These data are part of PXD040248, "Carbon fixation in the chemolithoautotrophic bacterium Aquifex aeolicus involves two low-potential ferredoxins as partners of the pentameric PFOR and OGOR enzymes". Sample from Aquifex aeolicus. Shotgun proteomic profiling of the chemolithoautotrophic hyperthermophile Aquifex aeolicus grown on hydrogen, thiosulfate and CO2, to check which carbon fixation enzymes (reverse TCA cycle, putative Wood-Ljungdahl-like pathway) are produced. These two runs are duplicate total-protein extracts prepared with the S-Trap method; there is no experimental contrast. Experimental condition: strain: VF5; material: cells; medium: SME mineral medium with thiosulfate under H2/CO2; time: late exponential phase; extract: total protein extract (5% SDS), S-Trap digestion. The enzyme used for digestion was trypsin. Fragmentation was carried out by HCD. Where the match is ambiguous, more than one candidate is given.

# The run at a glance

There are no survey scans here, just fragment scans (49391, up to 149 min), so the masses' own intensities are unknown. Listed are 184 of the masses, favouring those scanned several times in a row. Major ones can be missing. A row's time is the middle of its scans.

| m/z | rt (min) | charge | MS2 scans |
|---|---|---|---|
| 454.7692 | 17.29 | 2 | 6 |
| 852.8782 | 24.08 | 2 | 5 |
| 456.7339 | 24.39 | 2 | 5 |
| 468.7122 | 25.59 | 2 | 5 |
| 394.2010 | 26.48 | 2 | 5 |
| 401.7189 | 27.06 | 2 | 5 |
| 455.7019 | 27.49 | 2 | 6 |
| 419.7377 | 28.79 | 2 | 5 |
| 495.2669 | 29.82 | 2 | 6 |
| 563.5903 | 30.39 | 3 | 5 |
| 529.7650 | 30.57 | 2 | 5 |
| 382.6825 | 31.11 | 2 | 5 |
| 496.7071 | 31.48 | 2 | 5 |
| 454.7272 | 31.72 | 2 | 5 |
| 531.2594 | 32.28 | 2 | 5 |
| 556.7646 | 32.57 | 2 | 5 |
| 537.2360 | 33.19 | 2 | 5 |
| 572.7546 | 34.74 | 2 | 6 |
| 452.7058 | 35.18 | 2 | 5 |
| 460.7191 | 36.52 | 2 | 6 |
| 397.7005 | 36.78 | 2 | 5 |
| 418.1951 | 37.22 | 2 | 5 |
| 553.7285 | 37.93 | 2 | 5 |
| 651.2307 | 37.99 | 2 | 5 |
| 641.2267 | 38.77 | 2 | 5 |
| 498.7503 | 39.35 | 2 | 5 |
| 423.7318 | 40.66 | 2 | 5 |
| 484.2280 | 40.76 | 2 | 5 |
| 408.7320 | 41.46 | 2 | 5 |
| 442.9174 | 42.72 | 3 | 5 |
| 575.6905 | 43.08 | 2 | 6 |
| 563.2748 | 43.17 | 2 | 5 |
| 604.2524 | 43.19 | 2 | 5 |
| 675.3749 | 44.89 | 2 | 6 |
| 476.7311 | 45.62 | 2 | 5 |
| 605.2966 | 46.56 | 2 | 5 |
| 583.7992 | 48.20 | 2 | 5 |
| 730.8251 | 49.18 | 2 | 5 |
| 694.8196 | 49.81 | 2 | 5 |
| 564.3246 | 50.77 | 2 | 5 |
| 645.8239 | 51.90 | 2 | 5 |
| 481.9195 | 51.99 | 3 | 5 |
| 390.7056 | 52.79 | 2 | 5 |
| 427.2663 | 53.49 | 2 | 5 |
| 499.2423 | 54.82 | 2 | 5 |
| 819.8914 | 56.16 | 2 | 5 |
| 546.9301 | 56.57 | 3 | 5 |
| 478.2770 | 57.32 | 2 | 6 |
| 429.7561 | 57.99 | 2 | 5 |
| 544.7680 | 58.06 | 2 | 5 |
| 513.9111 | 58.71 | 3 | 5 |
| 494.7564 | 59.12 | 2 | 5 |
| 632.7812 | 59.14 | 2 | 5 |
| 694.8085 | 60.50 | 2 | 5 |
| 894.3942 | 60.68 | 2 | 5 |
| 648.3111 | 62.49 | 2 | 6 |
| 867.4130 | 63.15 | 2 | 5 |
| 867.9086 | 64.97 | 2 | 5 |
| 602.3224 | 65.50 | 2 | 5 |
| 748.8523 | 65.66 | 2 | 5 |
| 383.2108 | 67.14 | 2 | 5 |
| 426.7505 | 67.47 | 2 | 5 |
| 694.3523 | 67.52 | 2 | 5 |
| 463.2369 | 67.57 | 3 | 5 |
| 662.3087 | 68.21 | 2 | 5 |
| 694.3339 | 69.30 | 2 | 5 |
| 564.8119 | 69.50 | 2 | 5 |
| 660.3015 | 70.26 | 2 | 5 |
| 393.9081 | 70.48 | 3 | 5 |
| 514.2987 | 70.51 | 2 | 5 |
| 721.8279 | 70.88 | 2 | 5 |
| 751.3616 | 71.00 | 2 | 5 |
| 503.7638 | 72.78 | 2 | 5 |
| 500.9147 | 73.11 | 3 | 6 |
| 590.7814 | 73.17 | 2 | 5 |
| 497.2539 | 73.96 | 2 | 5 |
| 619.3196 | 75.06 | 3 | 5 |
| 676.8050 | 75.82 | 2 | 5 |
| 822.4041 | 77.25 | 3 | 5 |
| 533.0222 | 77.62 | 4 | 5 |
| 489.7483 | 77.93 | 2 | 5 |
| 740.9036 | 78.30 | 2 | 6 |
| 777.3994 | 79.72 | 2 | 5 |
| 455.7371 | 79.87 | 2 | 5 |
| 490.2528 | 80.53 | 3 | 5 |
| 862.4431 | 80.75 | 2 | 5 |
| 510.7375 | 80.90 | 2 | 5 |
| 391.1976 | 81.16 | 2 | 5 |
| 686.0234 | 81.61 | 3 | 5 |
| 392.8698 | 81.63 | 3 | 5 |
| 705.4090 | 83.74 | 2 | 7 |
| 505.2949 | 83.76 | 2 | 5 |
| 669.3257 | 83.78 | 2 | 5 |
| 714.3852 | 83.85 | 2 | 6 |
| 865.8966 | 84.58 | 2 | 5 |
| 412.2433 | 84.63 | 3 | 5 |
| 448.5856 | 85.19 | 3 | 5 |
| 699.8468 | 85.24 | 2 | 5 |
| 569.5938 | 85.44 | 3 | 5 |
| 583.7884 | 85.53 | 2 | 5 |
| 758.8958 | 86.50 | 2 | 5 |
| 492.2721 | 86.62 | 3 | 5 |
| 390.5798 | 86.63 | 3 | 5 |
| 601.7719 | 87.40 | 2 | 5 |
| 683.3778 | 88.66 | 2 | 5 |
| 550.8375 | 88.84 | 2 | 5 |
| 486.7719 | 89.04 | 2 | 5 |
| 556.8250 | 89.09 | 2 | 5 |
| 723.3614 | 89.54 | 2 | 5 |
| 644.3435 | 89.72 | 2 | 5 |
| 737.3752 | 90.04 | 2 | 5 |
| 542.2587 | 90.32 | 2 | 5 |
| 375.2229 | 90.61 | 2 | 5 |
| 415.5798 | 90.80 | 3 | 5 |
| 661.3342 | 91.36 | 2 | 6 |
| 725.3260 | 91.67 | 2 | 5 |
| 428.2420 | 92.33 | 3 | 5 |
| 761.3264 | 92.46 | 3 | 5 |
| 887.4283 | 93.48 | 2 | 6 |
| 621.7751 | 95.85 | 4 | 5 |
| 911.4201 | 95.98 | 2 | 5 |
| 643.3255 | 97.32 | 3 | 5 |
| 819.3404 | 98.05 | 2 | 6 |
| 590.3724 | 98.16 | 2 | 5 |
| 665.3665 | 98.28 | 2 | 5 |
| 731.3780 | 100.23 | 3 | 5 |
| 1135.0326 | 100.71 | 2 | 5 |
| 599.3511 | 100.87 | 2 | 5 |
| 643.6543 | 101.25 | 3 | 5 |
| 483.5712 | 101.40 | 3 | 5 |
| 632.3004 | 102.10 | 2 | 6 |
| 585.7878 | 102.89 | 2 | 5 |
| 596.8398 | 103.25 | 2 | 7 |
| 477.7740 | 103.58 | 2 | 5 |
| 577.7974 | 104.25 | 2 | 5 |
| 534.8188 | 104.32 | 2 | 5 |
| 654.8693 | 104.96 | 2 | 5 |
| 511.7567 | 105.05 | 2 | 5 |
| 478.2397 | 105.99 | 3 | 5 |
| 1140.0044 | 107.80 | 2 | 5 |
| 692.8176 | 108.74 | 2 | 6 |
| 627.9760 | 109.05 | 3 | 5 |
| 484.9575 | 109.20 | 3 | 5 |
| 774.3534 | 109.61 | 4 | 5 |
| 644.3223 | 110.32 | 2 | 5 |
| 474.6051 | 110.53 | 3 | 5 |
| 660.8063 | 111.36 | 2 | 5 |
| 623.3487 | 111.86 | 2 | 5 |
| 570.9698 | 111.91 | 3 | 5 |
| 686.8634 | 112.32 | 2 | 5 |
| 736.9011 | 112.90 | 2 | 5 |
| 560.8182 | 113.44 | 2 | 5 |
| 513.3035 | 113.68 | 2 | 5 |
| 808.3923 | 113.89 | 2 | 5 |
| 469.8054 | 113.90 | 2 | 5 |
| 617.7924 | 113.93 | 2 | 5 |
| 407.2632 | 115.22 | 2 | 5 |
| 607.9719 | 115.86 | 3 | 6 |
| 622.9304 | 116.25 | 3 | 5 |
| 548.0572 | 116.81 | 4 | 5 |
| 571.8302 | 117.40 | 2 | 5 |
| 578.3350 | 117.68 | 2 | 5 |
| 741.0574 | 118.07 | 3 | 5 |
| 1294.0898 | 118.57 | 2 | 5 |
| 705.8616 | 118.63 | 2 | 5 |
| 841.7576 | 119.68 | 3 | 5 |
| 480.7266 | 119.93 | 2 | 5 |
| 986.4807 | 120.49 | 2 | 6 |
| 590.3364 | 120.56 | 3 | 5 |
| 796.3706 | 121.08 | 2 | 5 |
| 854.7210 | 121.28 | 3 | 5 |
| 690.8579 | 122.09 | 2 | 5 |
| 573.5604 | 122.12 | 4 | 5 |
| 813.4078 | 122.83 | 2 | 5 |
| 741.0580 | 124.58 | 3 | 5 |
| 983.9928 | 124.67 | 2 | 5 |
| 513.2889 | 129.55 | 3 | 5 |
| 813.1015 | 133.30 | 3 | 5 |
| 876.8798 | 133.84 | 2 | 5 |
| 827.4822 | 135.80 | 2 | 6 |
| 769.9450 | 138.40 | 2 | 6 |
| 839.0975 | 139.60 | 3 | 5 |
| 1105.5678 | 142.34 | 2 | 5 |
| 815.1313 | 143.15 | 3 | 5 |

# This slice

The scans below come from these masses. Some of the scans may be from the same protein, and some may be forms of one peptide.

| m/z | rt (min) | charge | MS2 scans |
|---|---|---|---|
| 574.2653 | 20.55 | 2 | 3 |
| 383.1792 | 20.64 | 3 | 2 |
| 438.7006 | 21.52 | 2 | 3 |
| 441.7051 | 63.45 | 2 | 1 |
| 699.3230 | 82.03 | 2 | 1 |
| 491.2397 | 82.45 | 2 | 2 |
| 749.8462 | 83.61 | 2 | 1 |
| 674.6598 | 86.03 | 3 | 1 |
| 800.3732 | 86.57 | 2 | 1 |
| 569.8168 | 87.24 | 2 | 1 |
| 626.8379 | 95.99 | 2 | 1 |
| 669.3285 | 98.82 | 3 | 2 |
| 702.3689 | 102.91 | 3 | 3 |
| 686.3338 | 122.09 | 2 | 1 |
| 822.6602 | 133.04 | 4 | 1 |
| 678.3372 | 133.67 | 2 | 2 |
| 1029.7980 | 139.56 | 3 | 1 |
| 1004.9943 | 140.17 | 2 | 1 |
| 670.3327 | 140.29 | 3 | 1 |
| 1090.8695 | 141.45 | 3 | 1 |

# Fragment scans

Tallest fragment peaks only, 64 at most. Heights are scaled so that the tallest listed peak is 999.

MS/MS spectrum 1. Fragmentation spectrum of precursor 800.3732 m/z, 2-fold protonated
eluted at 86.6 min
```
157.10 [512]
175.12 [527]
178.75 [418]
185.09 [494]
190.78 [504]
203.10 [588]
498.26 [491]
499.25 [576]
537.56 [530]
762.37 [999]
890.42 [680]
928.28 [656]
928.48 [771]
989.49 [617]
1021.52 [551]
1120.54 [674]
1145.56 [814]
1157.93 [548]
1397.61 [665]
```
Peptide: TTGGYMVQTYYTSK (confidence 0.90)
From: Propionate--CoA ligase (acs, O67872)
Labelled peaks: 762.37 y_6; 890.42 y_7; 1120.54 y_9; 989.49 y_8; 203.10 b_2; 185.09 b_2-18; 498.26 y_4

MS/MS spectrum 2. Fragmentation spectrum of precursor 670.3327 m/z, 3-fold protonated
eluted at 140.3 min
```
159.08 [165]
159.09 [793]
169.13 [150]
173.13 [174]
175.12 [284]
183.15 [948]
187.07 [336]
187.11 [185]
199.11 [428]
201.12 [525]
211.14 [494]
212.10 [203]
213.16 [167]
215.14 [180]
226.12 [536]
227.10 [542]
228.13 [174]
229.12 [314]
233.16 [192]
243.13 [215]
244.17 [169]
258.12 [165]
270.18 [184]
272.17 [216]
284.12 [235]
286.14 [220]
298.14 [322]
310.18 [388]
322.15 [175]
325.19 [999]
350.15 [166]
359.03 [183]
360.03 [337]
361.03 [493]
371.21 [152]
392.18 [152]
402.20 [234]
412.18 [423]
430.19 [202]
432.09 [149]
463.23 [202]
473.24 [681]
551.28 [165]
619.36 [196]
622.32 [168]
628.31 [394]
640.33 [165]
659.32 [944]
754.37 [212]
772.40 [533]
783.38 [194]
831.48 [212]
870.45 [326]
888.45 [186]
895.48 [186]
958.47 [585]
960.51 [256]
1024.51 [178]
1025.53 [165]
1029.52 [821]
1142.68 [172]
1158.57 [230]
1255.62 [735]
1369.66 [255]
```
Peptide: GSVGEPINPEAWLWYYK (confidence 0.99)
From: Propionate--CoA ligase (acs, O67872)
Labelled peaks: 325.19 int(PIN); 659.32 y_4; 1029.52 y_7; 159.09 immonium W; 1255.62 y_9; 473.24 y_3; 958.47 y_6; 226.12 b_3-18; 772.40 y_5; 412.18 b_5-18; 628.31 y_9^2+; 310.18 y_2; 298.14 int(PEA); 1369.66 y_10; 284.12 int(GEP); 402.20 a_5; 1158.57 y_8; 286.14 int(VGE); 754.37 b_8; 463.23 int(LWY); 430.19 b_5; 783.38 int(PEAWLW); 622.32 b_7-18; 640.33 b_7; 371.21 int(AWL)

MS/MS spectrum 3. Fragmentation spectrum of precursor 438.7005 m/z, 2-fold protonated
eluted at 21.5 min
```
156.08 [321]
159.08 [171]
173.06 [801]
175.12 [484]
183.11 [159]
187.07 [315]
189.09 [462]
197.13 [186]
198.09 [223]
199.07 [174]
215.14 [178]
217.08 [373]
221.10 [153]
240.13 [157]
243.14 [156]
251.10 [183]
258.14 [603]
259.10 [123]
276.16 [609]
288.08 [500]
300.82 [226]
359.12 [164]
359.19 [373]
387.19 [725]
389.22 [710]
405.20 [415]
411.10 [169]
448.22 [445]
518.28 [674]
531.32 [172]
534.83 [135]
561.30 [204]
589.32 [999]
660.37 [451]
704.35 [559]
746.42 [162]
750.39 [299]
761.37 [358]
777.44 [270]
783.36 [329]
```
Peptide: DGDALEEK (confidence 0.99)
From: Propionate--CoA ligase (acs, O67872)
Labelled peaks: 589.32 y_5; 173.06 b_2; 387.19 y_3-18; 518.28 y_4; 276.16 y_2; 258.14 y_2-18; 704.35 y_6; 288.08 b_3; 405.20 y_3; 761.37 y_7; 187.07 int(DA); 215.14 int(LE-28); 159.08 int(DA-28); 359.12 b_4; 243.14 int(LE)

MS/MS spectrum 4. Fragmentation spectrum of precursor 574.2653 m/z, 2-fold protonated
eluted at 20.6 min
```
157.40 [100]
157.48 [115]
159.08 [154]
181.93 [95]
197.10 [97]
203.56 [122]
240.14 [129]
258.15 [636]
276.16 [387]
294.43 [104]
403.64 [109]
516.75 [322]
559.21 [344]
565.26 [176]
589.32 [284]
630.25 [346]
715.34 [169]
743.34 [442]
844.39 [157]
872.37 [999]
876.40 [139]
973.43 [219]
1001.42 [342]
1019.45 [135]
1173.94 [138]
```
Against scan 3, this peptide measures about 271.13 Da heavier. Shared peaks include scan 3's y_2 and y_5. Moved by the same mass: scan 3's b_3 to 559.21 (b_5 here), b_4 to 630.25 (b_6 here).
Peptide: DRDGDALEEK (confidence 0.99)
From: Propionate--CoA ligase (acs, O67872)
Labelled peaks: 872.37 b_8; 258.15 y_2-18; 743.34 b_7; 276.16 y_2; 630.25 b_6; 559.21 b_5; 1001.42 b_9; 516.75 y_9^2+; 589.32 y_5; 565.26 parent-18^2+; 715.34 a_7; 876.40 y_8

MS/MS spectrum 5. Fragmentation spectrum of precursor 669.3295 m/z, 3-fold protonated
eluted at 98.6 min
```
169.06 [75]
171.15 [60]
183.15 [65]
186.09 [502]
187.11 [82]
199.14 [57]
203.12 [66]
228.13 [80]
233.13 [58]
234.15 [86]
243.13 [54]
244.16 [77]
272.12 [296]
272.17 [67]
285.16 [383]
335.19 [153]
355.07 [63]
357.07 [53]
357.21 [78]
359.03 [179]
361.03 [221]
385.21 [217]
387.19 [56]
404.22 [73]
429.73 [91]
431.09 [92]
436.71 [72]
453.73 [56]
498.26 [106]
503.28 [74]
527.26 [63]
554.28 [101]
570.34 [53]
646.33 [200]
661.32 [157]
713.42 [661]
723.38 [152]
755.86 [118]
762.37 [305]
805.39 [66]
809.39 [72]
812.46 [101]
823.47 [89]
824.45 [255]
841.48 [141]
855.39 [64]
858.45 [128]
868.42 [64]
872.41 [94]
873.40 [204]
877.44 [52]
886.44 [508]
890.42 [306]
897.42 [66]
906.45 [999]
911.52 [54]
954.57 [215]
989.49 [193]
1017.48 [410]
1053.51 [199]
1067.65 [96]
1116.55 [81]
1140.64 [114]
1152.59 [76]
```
Against scan 1, this peptide measures about 406.23 Da heavier. Recurring here: that scan's y_4, y_6, y_7 and y_8.
Peptide: GVLHTTGGYMVQTYYTSK (confidence 0.99)
From: Propionate--CoA ligase (acs, O67872)
Labelled peaks: 886.44 b_9; 1017.48 b_10; 890.42 y_7; 762.37 y_6; 873.40 y_7-17; 989.49 y_8; 661.32 y_5; 335.19 y_3; 723.38 b_8; 858.45 a_9; 498.26 y_4; 872.41 y_7-18; 234.15 y_2; 1116.55 b_11; 436.71 y_7-18^2+; 868.42 b_9-18

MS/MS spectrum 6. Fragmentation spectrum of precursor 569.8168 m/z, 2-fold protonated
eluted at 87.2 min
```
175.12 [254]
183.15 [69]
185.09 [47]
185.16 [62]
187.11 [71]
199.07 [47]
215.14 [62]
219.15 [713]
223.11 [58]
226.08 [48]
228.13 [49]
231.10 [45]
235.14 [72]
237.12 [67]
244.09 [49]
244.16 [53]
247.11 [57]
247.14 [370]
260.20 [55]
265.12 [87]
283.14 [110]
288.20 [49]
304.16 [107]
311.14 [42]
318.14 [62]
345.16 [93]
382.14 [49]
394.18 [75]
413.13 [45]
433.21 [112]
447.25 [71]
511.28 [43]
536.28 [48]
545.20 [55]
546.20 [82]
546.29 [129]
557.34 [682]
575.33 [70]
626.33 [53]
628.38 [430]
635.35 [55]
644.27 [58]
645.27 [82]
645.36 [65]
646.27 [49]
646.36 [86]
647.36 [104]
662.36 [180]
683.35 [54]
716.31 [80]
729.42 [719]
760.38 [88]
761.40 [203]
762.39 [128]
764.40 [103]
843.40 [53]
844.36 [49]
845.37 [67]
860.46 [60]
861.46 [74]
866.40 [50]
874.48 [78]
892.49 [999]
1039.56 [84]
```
Peptide: VFYTAPTAIR (confidence 0.99)
From: Propionate--CoA ligase (acs, O67872)
Labelled peaks: 892.49 y_8; 729.42 y_7; 219.15 a_2; 557.34 y_5; 628.38 y_6; 247.14 b_2; 175.12 y_1; 433.21 int(YTAP); 283.14 int(FY-28); 265.12 int(YT); 1039.56 y_9; 874.48 y_8-18; 237.12 int(YT-28); 247.11 int(YT-18); 288.20 y_2; 511.28 y_9-18^2+; 311.14 int(FY)

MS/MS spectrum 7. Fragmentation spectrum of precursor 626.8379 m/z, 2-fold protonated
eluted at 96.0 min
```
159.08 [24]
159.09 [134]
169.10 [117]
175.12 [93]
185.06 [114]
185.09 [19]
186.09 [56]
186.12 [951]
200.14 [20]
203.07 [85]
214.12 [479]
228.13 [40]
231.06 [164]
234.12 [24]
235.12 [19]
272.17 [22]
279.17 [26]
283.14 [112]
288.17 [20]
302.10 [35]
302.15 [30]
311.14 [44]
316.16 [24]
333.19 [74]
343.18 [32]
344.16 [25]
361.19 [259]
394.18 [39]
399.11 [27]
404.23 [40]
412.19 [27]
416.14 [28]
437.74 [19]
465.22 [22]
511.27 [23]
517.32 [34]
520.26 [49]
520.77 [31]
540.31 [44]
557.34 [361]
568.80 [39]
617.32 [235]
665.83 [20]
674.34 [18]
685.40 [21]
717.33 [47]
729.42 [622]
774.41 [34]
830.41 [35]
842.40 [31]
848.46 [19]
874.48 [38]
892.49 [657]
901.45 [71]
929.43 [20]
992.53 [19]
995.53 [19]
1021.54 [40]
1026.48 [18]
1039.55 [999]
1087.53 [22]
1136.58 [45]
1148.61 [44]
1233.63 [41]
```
Relative to scan 6, this peptide measures about 114.04 Da heavier. The peaks in common include scan 6's y_1, y_5, y_7, y_8 and y_9. Moved by the same mass: scan 6's b_2 to 361.19 (b_3 here).
Peptide: NVFYTAPTAIR (confidence 0.99)
From: Propionate--CoA ligase (acs, O67872)
Labelled peaks: 1039.55 y_9; 186.12 a_2; 892.49 y_8; 729.42 y_7; 214.12 b_2; 557.34 y_5; 361.19 b_3; 169.10 int(AP); 283.14 int(FY-28); 175.12 y_1; 333.19 a_3; 311.14 int(FY); 540.31 y_5-17; 1021.54 y_9-18; 394.18 int(FYT-18); 874.48 y_8-18; 343.18 b_3-18; 412.19 int(FYT); 279.17 y_5^2+; 344.16 b_3-17; 437.74 y_8-18^2+

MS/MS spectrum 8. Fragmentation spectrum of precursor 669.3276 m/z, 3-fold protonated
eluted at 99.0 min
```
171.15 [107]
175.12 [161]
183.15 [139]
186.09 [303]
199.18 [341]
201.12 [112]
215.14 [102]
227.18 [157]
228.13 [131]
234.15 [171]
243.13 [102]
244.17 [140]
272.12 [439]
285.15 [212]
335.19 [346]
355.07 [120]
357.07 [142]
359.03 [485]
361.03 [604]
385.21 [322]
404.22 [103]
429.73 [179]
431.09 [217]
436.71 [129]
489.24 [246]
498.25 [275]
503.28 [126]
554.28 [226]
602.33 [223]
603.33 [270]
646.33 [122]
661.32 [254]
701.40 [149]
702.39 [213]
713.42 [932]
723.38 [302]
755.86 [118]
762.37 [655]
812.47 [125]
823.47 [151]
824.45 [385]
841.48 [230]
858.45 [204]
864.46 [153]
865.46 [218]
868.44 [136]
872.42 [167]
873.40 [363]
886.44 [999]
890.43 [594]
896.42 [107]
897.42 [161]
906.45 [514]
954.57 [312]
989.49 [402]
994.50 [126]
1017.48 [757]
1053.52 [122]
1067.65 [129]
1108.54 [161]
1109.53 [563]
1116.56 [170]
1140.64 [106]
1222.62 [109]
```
Same precursor as scan 5 and at about the same time. The peaks in common include scan 5's b_11, y_2, y_3, y_4, y_5, y_6, y_7 and y_8.
Peptide: GVLHTTGGYMVQTYYTSK (confidence 0.99)
From: Propionate--CoA ligase (acs, O67872)
Labelled peaks: 886.44 b_9; 1017.48 b_10; 762.37 y_6; 890.43 y_7; 989.49 y_8; 873.40 y_7-17; 335.19 y_3; 723.38 b_8; 498.25 y_4; 661.32 y_5; 858.45 a_9; 234.15 y_2; 1116.56 b_11; 872.42 y_7-18; 868.44 b_9-18; 436.71 y_7-18^2+
Another precursor seems to contribute: ILDEYVIGQER [z=2] - 175.12 y_1; 227.18 b_2; 489.24 y_4; 602.33 y_5; 701.40 y_6; 864.46 y_7

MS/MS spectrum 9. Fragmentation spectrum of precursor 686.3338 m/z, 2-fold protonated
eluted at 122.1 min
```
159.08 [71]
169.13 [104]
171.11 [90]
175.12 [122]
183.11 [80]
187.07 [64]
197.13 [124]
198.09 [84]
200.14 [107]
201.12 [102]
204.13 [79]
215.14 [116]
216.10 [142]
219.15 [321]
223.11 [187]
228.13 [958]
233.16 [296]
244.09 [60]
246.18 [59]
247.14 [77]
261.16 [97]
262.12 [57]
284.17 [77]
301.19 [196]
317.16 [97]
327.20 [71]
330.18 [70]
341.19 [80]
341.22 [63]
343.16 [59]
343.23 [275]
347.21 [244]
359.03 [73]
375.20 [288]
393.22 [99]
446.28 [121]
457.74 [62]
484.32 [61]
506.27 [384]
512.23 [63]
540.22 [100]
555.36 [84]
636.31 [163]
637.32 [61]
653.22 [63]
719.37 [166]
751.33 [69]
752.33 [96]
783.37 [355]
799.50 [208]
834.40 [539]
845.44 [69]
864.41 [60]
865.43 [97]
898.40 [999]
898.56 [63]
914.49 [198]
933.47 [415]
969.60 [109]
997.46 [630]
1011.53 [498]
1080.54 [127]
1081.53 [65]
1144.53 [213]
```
Peptide: GGLFVDFNEM(+15.99)VK (confidence 0.99)
From: Propionate--CoA ligase (acs, O67872)
Labelled peaks: 898.40 y_7; 228.13 b_3; 997.46 y_8; 834.40 y_7-64; 933.47 y_8-64; 783.37 y_6; 375.20 b_4; 347.21 a_4; 1144.53 y_9; 719.37 y_6-64; 636.31 y_5; 1080.54 y_9-64; 200.14 a_3; 393.22 y_3; 246.18 y_2

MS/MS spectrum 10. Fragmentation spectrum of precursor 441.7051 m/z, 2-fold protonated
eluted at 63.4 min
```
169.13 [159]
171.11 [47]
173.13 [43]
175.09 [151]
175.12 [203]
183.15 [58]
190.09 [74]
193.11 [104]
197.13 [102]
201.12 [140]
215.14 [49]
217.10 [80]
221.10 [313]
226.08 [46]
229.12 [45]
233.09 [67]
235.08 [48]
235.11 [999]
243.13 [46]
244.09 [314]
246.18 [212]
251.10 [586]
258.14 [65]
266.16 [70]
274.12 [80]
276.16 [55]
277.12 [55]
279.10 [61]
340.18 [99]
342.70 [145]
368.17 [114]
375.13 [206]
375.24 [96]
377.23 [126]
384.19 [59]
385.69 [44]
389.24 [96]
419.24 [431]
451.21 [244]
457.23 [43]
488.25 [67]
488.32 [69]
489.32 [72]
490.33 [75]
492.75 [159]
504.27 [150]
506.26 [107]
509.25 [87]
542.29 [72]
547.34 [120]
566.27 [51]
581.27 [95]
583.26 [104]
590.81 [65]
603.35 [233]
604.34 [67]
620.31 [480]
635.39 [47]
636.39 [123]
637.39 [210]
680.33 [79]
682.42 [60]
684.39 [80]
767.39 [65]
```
Peptide: DFNEMVK (confidence 0.98)
From: Propionate--CoA ligase (acs, O67872)
Labelled peaks: 235.11 a_2; 620.31 y_5; 246.18 y_2; 375.13 int(NEM); 377.23 y_3; 506.26 y_4; 488.25 y_4-18; 767.39 y_6; 384.19 y_6^2+

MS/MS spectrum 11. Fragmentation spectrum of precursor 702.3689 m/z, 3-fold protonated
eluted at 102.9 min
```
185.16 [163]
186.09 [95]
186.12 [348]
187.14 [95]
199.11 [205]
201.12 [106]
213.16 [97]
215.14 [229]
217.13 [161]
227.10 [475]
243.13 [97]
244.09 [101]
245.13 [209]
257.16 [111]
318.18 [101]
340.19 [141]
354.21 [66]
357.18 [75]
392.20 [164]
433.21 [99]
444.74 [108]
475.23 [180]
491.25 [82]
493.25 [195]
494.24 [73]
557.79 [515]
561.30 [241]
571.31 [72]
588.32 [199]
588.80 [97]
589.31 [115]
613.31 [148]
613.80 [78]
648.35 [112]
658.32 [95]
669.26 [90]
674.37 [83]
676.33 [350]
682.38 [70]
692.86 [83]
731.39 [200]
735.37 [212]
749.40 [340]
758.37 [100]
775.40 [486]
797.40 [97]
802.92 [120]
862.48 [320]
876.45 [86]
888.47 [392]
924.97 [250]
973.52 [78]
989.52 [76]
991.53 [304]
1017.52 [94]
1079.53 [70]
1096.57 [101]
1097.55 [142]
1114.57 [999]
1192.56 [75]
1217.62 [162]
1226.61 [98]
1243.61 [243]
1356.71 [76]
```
Peptide: AGKPFFTIEPEIVDKDGNK (confidence 0.99)
From: Propionate--CoA ligase (acs, O67872)
Labelled peaks: 1114.57 y_10; 557.79 y_10^2+; 775.40 y_7; 227.10 int(EP); 888.47 y_8; 676.33 y_6; 186.12 int(GK); 749.40 b_7; 862.48 b_8; 991.53 b_9; 924.97 y_16^2+; 1243.61 y_11; 561.30 y_5; 215.14 int(TI); 735.37 int(PFFTIE); 245.13 int(PF); 199.11 int(EP-28); 731.39 b_7-18; 493.25 int(PFFT); 392.20 int(PFF); 185.16 int(IV-28); 1217.62 b_11; 217.13 int(PF-28); 613.31 y_11-18^2+; 1097.55 y_10-17; 340.19 int(IEP); 802.92 y_14^2+; 648.35 b_6; 257.16 b_3; 444.74 y_8^2+; 318.18 y_3; 1096.57 y_10-18; 758.37 y_7-17; 433.21 y_4; 1226.61 y_11-17; 213.16 int(IV); 243.13 int(IE); 187.14 int(TI-28); 658.32 y_6-18; 1017.52 y_9; 876.45 y_15^2+; 613.80 y_11-17^2+; 973.52 b_9-18; 1356.71 y_12; 682.38 int(PEIVDK); 354.21 b_4

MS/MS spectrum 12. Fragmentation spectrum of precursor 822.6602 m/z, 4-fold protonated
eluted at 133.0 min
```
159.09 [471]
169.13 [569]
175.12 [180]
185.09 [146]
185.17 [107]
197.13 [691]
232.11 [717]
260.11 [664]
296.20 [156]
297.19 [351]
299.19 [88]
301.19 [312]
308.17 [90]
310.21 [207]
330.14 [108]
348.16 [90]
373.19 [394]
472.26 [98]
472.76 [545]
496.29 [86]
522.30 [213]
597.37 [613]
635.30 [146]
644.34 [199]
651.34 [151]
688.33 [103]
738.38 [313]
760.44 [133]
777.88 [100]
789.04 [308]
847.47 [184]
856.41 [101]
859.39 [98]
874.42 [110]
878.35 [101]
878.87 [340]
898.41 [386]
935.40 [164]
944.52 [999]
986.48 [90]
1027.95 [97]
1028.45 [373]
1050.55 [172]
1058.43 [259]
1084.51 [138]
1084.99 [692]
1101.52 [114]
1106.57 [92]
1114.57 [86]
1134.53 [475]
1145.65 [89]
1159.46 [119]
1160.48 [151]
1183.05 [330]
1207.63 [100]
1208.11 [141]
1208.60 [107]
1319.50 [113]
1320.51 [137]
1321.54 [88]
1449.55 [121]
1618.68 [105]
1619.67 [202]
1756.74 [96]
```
Peptide: C(+57.02)VIVDTWWQTETGAHMITTIPSYPAKPGK (confidence 0.90)
From: Propionate--CoA ligase (acs, O67872)
Labelled peaks: 944.52 y_9; 232.11 a_2; 260.11 b_2; 597.37 y_6; 472.76 y_9^2+; 159.09 immonium W; 373.19 b_3; 297.19 int(PAK); 301.19 y_3; 644.34 int(PSYPAK); 847.47 y_8; 1050.55 y_20^2+; 760.44 y_7; 874.42 b_7; 330.14 int(PSY-18); 688.33 b_6; 856.41 b_7-18; 472.26 b_4; 348.16 int(PSY); 299.19 y_6^2+; 1114.57 y_21^2+
Another precursor seems to contribute: VPVLWIHGLEC(+57.02)TC(+57.02)C(+57.02)SESFIR [z=3] - 175.12 y_1; 197.13 b_2; 296.20 b_3; 522.30 y_4; 651.34 y_5; 738.38 y_6; 898.41 y_7; 1058.43 y_8; 1618.68 y_13

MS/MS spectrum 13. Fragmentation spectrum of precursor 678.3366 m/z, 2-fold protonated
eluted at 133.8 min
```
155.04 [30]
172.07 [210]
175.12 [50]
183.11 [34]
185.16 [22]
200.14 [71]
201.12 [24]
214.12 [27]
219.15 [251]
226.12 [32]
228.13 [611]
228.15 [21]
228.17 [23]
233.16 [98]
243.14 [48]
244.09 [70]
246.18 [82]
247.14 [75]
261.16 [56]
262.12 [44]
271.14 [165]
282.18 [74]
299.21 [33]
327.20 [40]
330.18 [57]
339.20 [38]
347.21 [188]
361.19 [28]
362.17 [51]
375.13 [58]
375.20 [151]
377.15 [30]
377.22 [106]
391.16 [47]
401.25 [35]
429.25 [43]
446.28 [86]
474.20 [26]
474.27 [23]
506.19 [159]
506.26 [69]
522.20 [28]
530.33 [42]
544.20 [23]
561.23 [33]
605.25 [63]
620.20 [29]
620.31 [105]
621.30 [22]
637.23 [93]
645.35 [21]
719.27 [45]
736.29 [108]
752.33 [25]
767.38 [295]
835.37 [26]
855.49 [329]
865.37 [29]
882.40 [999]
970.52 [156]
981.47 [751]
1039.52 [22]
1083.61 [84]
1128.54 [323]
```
Relative to scan 9, the neutral mass is about 15.99 Da lighter. The peaks in common include that scan's b_3, b_4 and y_2. Moved by the same mass: that scan's y_3 to 377.22, y_5 to 620.31, y_6 to 767.38, y_7 to 882.40, y_8 to 981.47.
Peptide: GGLFVDFNEMVK (confidence 0.99)
From: Propionate--CoA ligase (acs, O67872)
Labelled peaks: 882.40 y_7; 981.47 y_8; 228.13 b_3; 1128.54 y_9; 767.38 y_6; 219.15 int(FV-28); 347.21 a_4; 506.19 int(DFNE); 375.20 b_4; 377.22 y_3; 620.31 y_5; 233.16 int(LF-28); 446.28 a_5; 246.18 y_2; 247.14 int(FV); 200.14 a_3; 244.09 int(NE); 506.26 y_4; 375.13 int(NEM); 261.16 int(LF); 362.17 int(FVD); 391.16 int(FNE); 262.12 int(FN); 865.37 y_7-17; 522.20 int(FNEM); 474.20 int(NEMV); 474.27 b_5

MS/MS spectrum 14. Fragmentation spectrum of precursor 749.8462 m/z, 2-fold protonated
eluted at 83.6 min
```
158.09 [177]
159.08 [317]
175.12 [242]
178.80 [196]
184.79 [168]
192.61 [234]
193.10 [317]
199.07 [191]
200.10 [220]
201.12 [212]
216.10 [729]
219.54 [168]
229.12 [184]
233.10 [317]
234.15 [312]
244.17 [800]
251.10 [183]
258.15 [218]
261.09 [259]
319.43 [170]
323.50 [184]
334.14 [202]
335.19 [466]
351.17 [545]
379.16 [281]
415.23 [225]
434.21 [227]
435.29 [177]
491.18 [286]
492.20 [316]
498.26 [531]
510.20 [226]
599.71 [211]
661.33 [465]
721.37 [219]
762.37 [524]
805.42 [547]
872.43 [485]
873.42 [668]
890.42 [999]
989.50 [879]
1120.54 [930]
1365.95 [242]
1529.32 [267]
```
Relative to scan 1, the neutral mass is about 101.05 Da lighter. Recurring here: scan 1's y_4, y_6, y_7, y_8 and y_9.
Peptide: TGGYMVQTYYTSK (confidence 0.99)
From: Propionate--CoA ligase (acs, O67872)
Labelled peaks: 890.42 y_7; 1120.54 y_9; 989.50 y_8; 216.10 b_3; 351.17 a_4; 498.26 y_4; 762.37 y_6; 335.19 y_3; 661.33 y_5; 159.08 b_2; 492.20 b_5-18; 234.15 y_2; 379.16 b_4; 510.20 b_5

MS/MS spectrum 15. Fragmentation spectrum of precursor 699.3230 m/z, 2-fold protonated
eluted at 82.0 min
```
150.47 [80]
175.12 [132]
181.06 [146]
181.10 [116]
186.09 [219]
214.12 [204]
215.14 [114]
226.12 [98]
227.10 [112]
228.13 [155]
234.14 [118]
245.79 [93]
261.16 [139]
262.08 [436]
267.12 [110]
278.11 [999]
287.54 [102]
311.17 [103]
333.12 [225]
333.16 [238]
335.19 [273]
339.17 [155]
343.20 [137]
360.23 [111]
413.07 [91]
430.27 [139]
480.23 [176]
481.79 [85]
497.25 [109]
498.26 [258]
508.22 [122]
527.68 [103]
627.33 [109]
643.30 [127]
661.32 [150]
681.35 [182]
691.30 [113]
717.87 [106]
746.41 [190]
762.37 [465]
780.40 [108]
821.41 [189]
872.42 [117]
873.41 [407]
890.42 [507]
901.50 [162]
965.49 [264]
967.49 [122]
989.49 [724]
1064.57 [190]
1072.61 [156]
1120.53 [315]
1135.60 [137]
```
Compared with scan 14, the neutral mass is about 101.05 Da lighter. The peaks in common include scan 14's y_2, y_3, y_4, y_5, y_6, y_7, y_8 and y_9. Moved by the same mass: scan 14's b_4 to 278.11 (b_3 here).
Peptide: GGYMVQTYYTSK (confidence 0.99)
From: Propionate--CoA ligase (acs, O67872)
Labelled peaks: 278.11 b_3; 989.49 y_8; 890.42 y_7; 762.37 y_6; 873.41 y_7-17; 1120.53 y_9; 335.19 y_3; 498.26 y_4; 228.13 int(VQ); 661.32 y_5; 508.22 b_5; 234.14 y_2; 872.42 y_7-18

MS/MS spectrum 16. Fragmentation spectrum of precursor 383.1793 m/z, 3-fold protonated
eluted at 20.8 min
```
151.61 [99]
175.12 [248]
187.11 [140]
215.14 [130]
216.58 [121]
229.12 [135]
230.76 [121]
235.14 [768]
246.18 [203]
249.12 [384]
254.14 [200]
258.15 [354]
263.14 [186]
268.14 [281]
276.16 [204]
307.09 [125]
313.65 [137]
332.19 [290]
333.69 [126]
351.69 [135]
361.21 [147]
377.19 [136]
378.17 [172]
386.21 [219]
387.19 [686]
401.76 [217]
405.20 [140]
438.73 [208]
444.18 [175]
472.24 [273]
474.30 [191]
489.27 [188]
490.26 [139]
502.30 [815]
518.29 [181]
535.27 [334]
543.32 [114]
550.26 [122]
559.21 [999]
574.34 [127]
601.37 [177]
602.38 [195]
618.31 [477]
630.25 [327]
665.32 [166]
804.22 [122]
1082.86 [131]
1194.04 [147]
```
The same neutral mass as scan 4, in a different charge state and at about the same time. The peaks in common include scan 4's b_5, b_6 and y_2.
Peptide: DRDGDALEEK (confidence 0.99)
From: Propionate--CoA ligase (acs, O67872)
Labelled peaks: 559.21 b_5; 387.19 y_3-18; 258.15 y_2-18; 630.25 b_6; 276.16 y_2; 518.29 y_4; 444.18 b_4; 405.20 y_3

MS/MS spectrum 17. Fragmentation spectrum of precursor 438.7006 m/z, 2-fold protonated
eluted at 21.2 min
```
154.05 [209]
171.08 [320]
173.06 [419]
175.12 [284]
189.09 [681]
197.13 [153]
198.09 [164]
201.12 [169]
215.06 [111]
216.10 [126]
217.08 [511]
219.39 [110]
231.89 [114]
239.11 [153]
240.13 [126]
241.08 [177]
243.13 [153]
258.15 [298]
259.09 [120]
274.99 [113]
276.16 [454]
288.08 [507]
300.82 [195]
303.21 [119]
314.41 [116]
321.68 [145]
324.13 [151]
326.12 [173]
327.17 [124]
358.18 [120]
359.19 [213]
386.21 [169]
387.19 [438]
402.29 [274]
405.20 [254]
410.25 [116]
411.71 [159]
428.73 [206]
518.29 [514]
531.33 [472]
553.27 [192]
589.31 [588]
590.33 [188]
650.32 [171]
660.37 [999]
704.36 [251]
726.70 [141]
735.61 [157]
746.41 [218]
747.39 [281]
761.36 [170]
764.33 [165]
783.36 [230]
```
Same precursor as scan 3 and at about the same time. Shared peaks include scan 3's b_2, b_3, y_2, y_3, y_4, y_5 and y_7.
Peptide: DGDALEEK (confidence 0.99)
From: Propionate--CoA ligase (acs, O67872)
Labelled peaks: 589.31 y_5; 518.29 y_4; 288.08 b_3; 276.16 y_2; 387.19 y_3-18; 173.06 b_2; 258.15 y_2-18; 405.20 y_3; 761.36 y_7

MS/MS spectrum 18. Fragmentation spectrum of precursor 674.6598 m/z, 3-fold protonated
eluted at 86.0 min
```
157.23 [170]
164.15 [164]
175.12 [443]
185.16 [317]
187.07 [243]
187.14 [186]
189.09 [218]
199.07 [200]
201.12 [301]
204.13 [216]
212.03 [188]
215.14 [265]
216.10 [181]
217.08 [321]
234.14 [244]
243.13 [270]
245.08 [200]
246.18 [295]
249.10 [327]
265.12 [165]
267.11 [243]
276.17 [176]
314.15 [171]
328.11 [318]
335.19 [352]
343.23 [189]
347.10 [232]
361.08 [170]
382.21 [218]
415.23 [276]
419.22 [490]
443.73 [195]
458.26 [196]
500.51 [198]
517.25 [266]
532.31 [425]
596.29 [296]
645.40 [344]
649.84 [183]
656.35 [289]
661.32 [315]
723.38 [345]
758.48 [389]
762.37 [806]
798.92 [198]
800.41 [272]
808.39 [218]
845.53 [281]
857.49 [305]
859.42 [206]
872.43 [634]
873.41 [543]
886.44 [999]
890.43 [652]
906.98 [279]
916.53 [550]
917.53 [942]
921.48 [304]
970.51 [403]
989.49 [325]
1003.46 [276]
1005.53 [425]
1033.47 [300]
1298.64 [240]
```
Against scan 5, the neutral mass is about 15.99 Da heavier. The peaks in common include that scan's b_8, b_9, y_2, y_3, y_5, y_6, y_7 and y_8. Moved by the same mass: that scan's b_10 to 1033.47.
Peptide: GVLHTTGGYM(+15.99)VQTYYTSK (confidence 0.90)
From: Propionate--CoA ligase (acs, O67872)
Labelled peaks: 886.44 b_9; 762.37 y_6; 890.43 y_7; 872.43 y_7-18; 873.41 y_7-17; 335.19 y_3; 723.38 b_8; 989.49 y_8; 661.32 y_5; 1033.47 b_10; 517.25 b_10^2+; 234.14 y_2; 443.73 b_9^2+; 216.10 int(TGG)

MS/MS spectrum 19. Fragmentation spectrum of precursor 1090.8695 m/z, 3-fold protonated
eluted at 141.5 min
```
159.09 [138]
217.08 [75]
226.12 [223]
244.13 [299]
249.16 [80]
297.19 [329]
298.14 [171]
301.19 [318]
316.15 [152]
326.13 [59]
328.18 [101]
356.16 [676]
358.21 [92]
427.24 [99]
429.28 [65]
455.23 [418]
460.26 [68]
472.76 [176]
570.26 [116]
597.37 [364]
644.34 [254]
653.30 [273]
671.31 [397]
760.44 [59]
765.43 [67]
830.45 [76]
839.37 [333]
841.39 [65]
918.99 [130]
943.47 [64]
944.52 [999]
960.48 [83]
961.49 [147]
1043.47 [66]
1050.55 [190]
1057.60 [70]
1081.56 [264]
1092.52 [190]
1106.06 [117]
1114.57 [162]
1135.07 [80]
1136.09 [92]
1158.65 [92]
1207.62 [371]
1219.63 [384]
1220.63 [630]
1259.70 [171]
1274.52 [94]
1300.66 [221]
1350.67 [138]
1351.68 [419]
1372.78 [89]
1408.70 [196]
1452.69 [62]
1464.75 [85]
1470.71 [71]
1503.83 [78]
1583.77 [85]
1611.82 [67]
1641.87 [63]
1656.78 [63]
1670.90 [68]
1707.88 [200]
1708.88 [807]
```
Relative to scan 12, this peptide measures about 17.03 Da lighter. Recurring here: scan 12's y_3, y_6, y_7, y_9, y_9^2+, y_20^2+ and y_21^2+. Moved by the same mass: scan 12's b_3 to 356.16, b_4 to 455.23, b_6 to 671.31.
Peptide: C(+39.99)VIVDTWWQTETGAHMITTIPSYPAKPGK (confidence 0.70)
From: Propionate--CoA ligase (acs, O67872), if the peptide is right
Labelled peaks: 944.52 y_9; 356.16 b_3; 455.23 b_4; 671.31 b_6; 1207.62 y_22^2+; 597.37 y_6; 839.37 b_7-18; 297.19 int(PAK); 301.19 y_3; 653.30 b_6-18; 644.34 int(PSYPAK); 1300.66 y_23^2+; 1408.70 y_25^2+; 1050.55 y_20^2+; 472.76 y_9^2+; 298.14 int(VDT-18); 1259.70 y_12; 1114.57 y_21^2+; 316.15 int(VDT); 159.09 immonium W; 1106.06 y_21-17^2+; 570.26 b_5; 427.24 a_4; 1158.65 y_11; 1372.78 y_13; 1503.83 y_14; 830.45 y_8-17; 217.08 int(DT); 1057.60 y_10; 460.26 int(YPAK); 1043.47 b_8; 429.28 y_4; 760.44 y_7

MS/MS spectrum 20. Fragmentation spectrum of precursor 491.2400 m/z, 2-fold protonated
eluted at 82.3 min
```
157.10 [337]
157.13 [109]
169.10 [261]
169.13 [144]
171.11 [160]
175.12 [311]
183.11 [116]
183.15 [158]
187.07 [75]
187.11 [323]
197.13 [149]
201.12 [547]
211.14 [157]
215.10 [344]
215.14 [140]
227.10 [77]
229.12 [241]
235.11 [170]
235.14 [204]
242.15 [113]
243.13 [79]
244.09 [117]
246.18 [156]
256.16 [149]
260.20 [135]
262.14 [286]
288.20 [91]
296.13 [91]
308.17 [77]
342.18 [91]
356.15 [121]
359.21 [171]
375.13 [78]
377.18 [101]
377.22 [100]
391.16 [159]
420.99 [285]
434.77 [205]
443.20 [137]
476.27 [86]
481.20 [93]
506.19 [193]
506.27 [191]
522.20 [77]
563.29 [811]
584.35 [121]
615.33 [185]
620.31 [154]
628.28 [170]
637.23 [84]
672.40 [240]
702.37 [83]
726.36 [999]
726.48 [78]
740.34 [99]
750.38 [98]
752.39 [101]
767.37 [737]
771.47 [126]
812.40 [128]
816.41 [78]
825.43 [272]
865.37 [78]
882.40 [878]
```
Relative to scan 10, the neutral mass is about 99.07 Da heavier. The peaks in common include that scan's y_2, y_3, y_4, y_5 and y_6.
Peptide: VDFNEMVK (confidence 0.99)
From: Propionate--CoA ligase (acs, O67872)
Labelled peaks: 882.40 y_7; 767.37 y_6; 215.10 b_2; 187.11 a_2; 506.19 int(DFNE); 506.27 y_4; 391.16 int(FNE); 246.18 y_2; 620.31 y_5; 377.22 y_3; 865.37 y_7-17; 375.13 int(NEM); 522.20 int(FNEM)

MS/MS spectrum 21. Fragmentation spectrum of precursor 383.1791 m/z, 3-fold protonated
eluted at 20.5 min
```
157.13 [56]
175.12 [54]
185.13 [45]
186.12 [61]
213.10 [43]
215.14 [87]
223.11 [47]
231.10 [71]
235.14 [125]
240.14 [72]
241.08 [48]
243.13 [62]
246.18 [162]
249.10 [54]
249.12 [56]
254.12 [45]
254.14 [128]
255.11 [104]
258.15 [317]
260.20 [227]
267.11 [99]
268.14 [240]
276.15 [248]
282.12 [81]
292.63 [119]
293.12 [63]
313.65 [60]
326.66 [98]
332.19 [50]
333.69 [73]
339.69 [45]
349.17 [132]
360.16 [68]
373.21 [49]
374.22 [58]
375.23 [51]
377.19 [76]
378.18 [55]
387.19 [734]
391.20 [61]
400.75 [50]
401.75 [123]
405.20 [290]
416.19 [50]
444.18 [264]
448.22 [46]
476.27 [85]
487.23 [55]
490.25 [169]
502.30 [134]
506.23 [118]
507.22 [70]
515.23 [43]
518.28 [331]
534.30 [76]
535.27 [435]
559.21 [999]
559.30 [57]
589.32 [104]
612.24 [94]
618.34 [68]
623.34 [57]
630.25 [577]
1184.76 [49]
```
The same neutral mass as scan 4, in a different charge state and at about the same time. Recurring here: scan 4's b_5, b_6, y_2 and y_5.
Peptide: DRDGDALEEK (confidence 0.99)
From: Propionate--CoA ligase (acs, O67872)
Labelled peaks: 559.21 b_5; 387.19 y_3-18; 630.25 b_6; 518.28 y_4; 258.15 y_2-18; 405.20 y_3; 444.18 b_4; 276.15 y_2; 589.32 y_5; 255.11 b_2-17; 612.24 b_6-18; 215.14 int(LE-28); 243.13 int(LE); 157.13 int(AL-28); 416.19 a_4; 185.13 int(AL)

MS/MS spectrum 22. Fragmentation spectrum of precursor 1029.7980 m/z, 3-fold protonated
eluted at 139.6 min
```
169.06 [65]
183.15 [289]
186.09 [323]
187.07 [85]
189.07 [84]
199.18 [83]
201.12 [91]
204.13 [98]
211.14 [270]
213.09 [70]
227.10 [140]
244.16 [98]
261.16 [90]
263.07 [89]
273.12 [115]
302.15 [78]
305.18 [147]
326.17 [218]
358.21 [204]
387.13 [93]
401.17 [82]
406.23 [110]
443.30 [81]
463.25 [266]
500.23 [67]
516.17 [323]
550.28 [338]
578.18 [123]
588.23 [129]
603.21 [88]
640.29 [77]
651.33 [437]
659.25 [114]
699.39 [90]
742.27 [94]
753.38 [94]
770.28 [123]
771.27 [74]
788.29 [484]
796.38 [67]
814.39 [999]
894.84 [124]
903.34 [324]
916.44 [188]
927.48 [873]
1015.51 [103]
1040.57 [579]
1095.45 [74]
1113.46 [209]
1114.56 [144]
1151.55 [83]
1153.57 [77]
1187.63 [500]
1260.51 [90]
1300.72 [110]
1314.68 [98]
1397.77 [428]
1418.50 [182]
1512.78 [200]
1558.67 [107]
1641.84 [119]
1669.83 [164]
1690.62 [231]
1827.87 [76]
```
Peptide: NASPEC(+57.02)EPEVM(+15.99)DAEDPLFILYTSGTTGK (confidence 0.99)
From: Propionate--CoA ligase (acs, O67872)
Labelled peaks: 814.39 y_8; 927.48 y_9; 1040.57 y_10; 1187.63 y_11; 788.29 b_7; 651.33 y_7; 1397.77 y_13; 550.28 y_6; 186.09 b_2; 516.17 int(PEC(+57.02)E); 183.15 int(PL-28); 211.14 int(PL); 463.25 y_5; 1690.62 b_15; 326.17 y_7^2+; 1113.46 b_10; 358.21 int(PLF); 1512.78 y_14; 305.18 y_3; 227.10 int(PE); 588.23 int(PEVM(+15.99)D); 770.28 b_7-18; 1641.84 y_15; 273.12 b_3; 659.25 b_6; 406.23 y_4; 1300.72 y_12; 204.13 y_2; 742.27 int(PEC(+57.02)EPE); 387.13 int(PEC(+57.02)); 261.16 int(LF); 699.39 y_13^2+; 263.07 int(M(+15.99)D); 187.07 int(DA); 1827.87 y_17; 771.27 b_7-17; 1095.45 b_10-18; 213.09 int(DP); 796.38 y_8-18; 169.06 b_2-17

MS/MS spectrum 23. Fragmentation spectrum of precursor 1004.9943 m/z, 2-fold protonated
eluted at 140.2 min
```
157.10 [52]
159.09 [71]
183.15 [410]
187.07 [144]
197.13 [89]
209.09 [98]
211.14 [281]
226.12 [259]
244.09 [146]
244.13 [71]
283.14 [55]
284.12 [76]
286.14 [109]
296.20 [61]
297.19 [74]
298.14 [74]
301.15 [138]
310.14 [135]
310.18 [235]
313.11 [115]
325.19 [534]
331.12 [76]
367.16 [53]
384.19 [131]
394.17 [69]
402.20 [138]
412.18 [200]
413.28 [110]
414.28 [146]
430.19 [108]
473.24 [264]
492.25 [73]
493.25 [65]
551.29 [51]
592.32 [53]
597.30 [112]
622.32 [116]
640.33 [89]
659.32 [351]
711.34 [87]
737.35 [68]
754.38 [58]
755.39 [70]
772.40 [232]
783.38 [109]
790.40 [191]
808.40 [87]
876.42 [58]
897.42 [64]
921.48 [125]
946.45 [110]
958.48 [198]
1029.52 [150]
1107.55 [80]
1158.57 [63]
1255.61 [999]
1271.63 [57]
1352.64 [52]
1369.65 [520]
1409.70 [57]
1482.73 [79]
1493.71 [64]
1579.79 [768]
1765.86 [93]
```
The same neutral mass as scan 2, at another charge and at about the same time. Shared peaks include that scan's y_3, y_4, y_5, y_6, y_7, y_8, y_9 and y_10.
Peptide: GSVGEPINPEAWLWYYK (confidence 0.99)
From: Propionate--CoA ligase (acs, O67872)
Labelled peaks: 1255.61 y_9; 1579.79 y_12; 325.19 int(PIN); 1369.65 y_10; 183.15 int(PI-28); 659.32 y_4; 211.14 int(PI); 473.24 y_3; 226.12 b_3-18; 310.18 y_2; 772.40 y_5; 412.18 b_5-18; 958.48 y_6; 790.40 y_12^2+; 1029.52 y_7; 187.07 int(GE); 301.15 b_4; 402.20 a_5; 622.32 b_7-18; 597.30 int(PEAWL); 783.38 int(PEAWLW); 286.14 int(VGE); 430.19 b_5; 1765.86 y_14; 640.33 b_7; 1482.73 y_11; 284.12 int(GEP); 298.14 int(PEA); 159.09 immonium W; 244.13 b_3; 737.35 b_8-17; 1158.57 y_8; 754.38 b_8; 283.14 b_4-18; 157.10 int(VG); 551.29 int(PINPE)

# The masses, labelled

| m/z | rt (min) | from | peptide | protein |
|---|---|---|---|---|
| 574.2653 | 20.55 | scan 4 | DRDGDALEEK | acs |
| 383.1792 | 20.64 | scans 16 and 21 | DRDGDALEEK | acs |
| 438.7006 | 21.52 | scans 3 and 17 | DGDALEEK | acs |
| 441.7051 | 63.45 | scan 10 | DFNEMVK | acs |
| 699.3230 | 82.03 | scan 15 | GGYMVQTYYTSK | acs |
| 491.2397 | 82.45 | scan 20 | VDFNEMVK | acs |
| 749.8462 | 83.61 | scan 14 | TGGYMVQTYYTSK | acs |
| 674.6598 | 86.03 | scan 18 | GVLHTTGGYM(+15.99)VQTYYTSK | acs |
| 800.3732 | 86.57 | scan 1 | TTGGYMVQTYYTSK | acs |
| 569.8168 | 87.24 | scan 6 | VFYTAPTAIR | acs |
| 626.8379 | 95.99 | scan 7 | NVFYTAPTAIR | acs |
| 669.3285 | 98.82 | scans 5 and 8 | GVLHTTGGYMVQTYYTSK | acs |
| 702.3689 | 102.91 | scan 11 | AGKPFFTIEPEIVDKDGNK | acs |
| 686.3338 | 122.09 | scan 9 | GGLFVDFNEM(+15.99)VK | acs |
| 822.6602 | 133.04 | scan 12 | C(+57.02)VIVDTWWQTETGAHMITTIPSYPAKPGK | acs |
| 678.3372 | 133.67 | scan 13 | GGLFVDFNEMVK | acs |
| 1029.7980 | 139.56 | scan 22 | NASPEC(+57.02)EPEVM(+15.99)DAEDPLFILYTSGTTGK | acs |
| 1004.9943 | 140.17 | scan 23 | GSVGEPINPEAWLWYYK | acs |
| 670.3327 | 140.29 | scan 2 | GSVGEPINPEAWLWYYK | acs |
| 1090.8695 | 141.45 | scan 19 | C(+39.99)VIVDTWWQTETGAHMITTIPSYPAKPGK (uncertain) | acs, if the peptide is right |

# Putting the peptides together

- Scans 1, 2, 3, 4, 5, 6, 7, 8, 9, 10, 11, 12, 13, 14, 15, 16, 17, 18, 20, 21, 22 and 23: 15 peptides of Propionate--CoA ligase (acs, O67872). These scans cover residues 222-271, 274-291, 353-363, 385-401 and 408-455 of its 510 residues. Scan 19 may belong here too.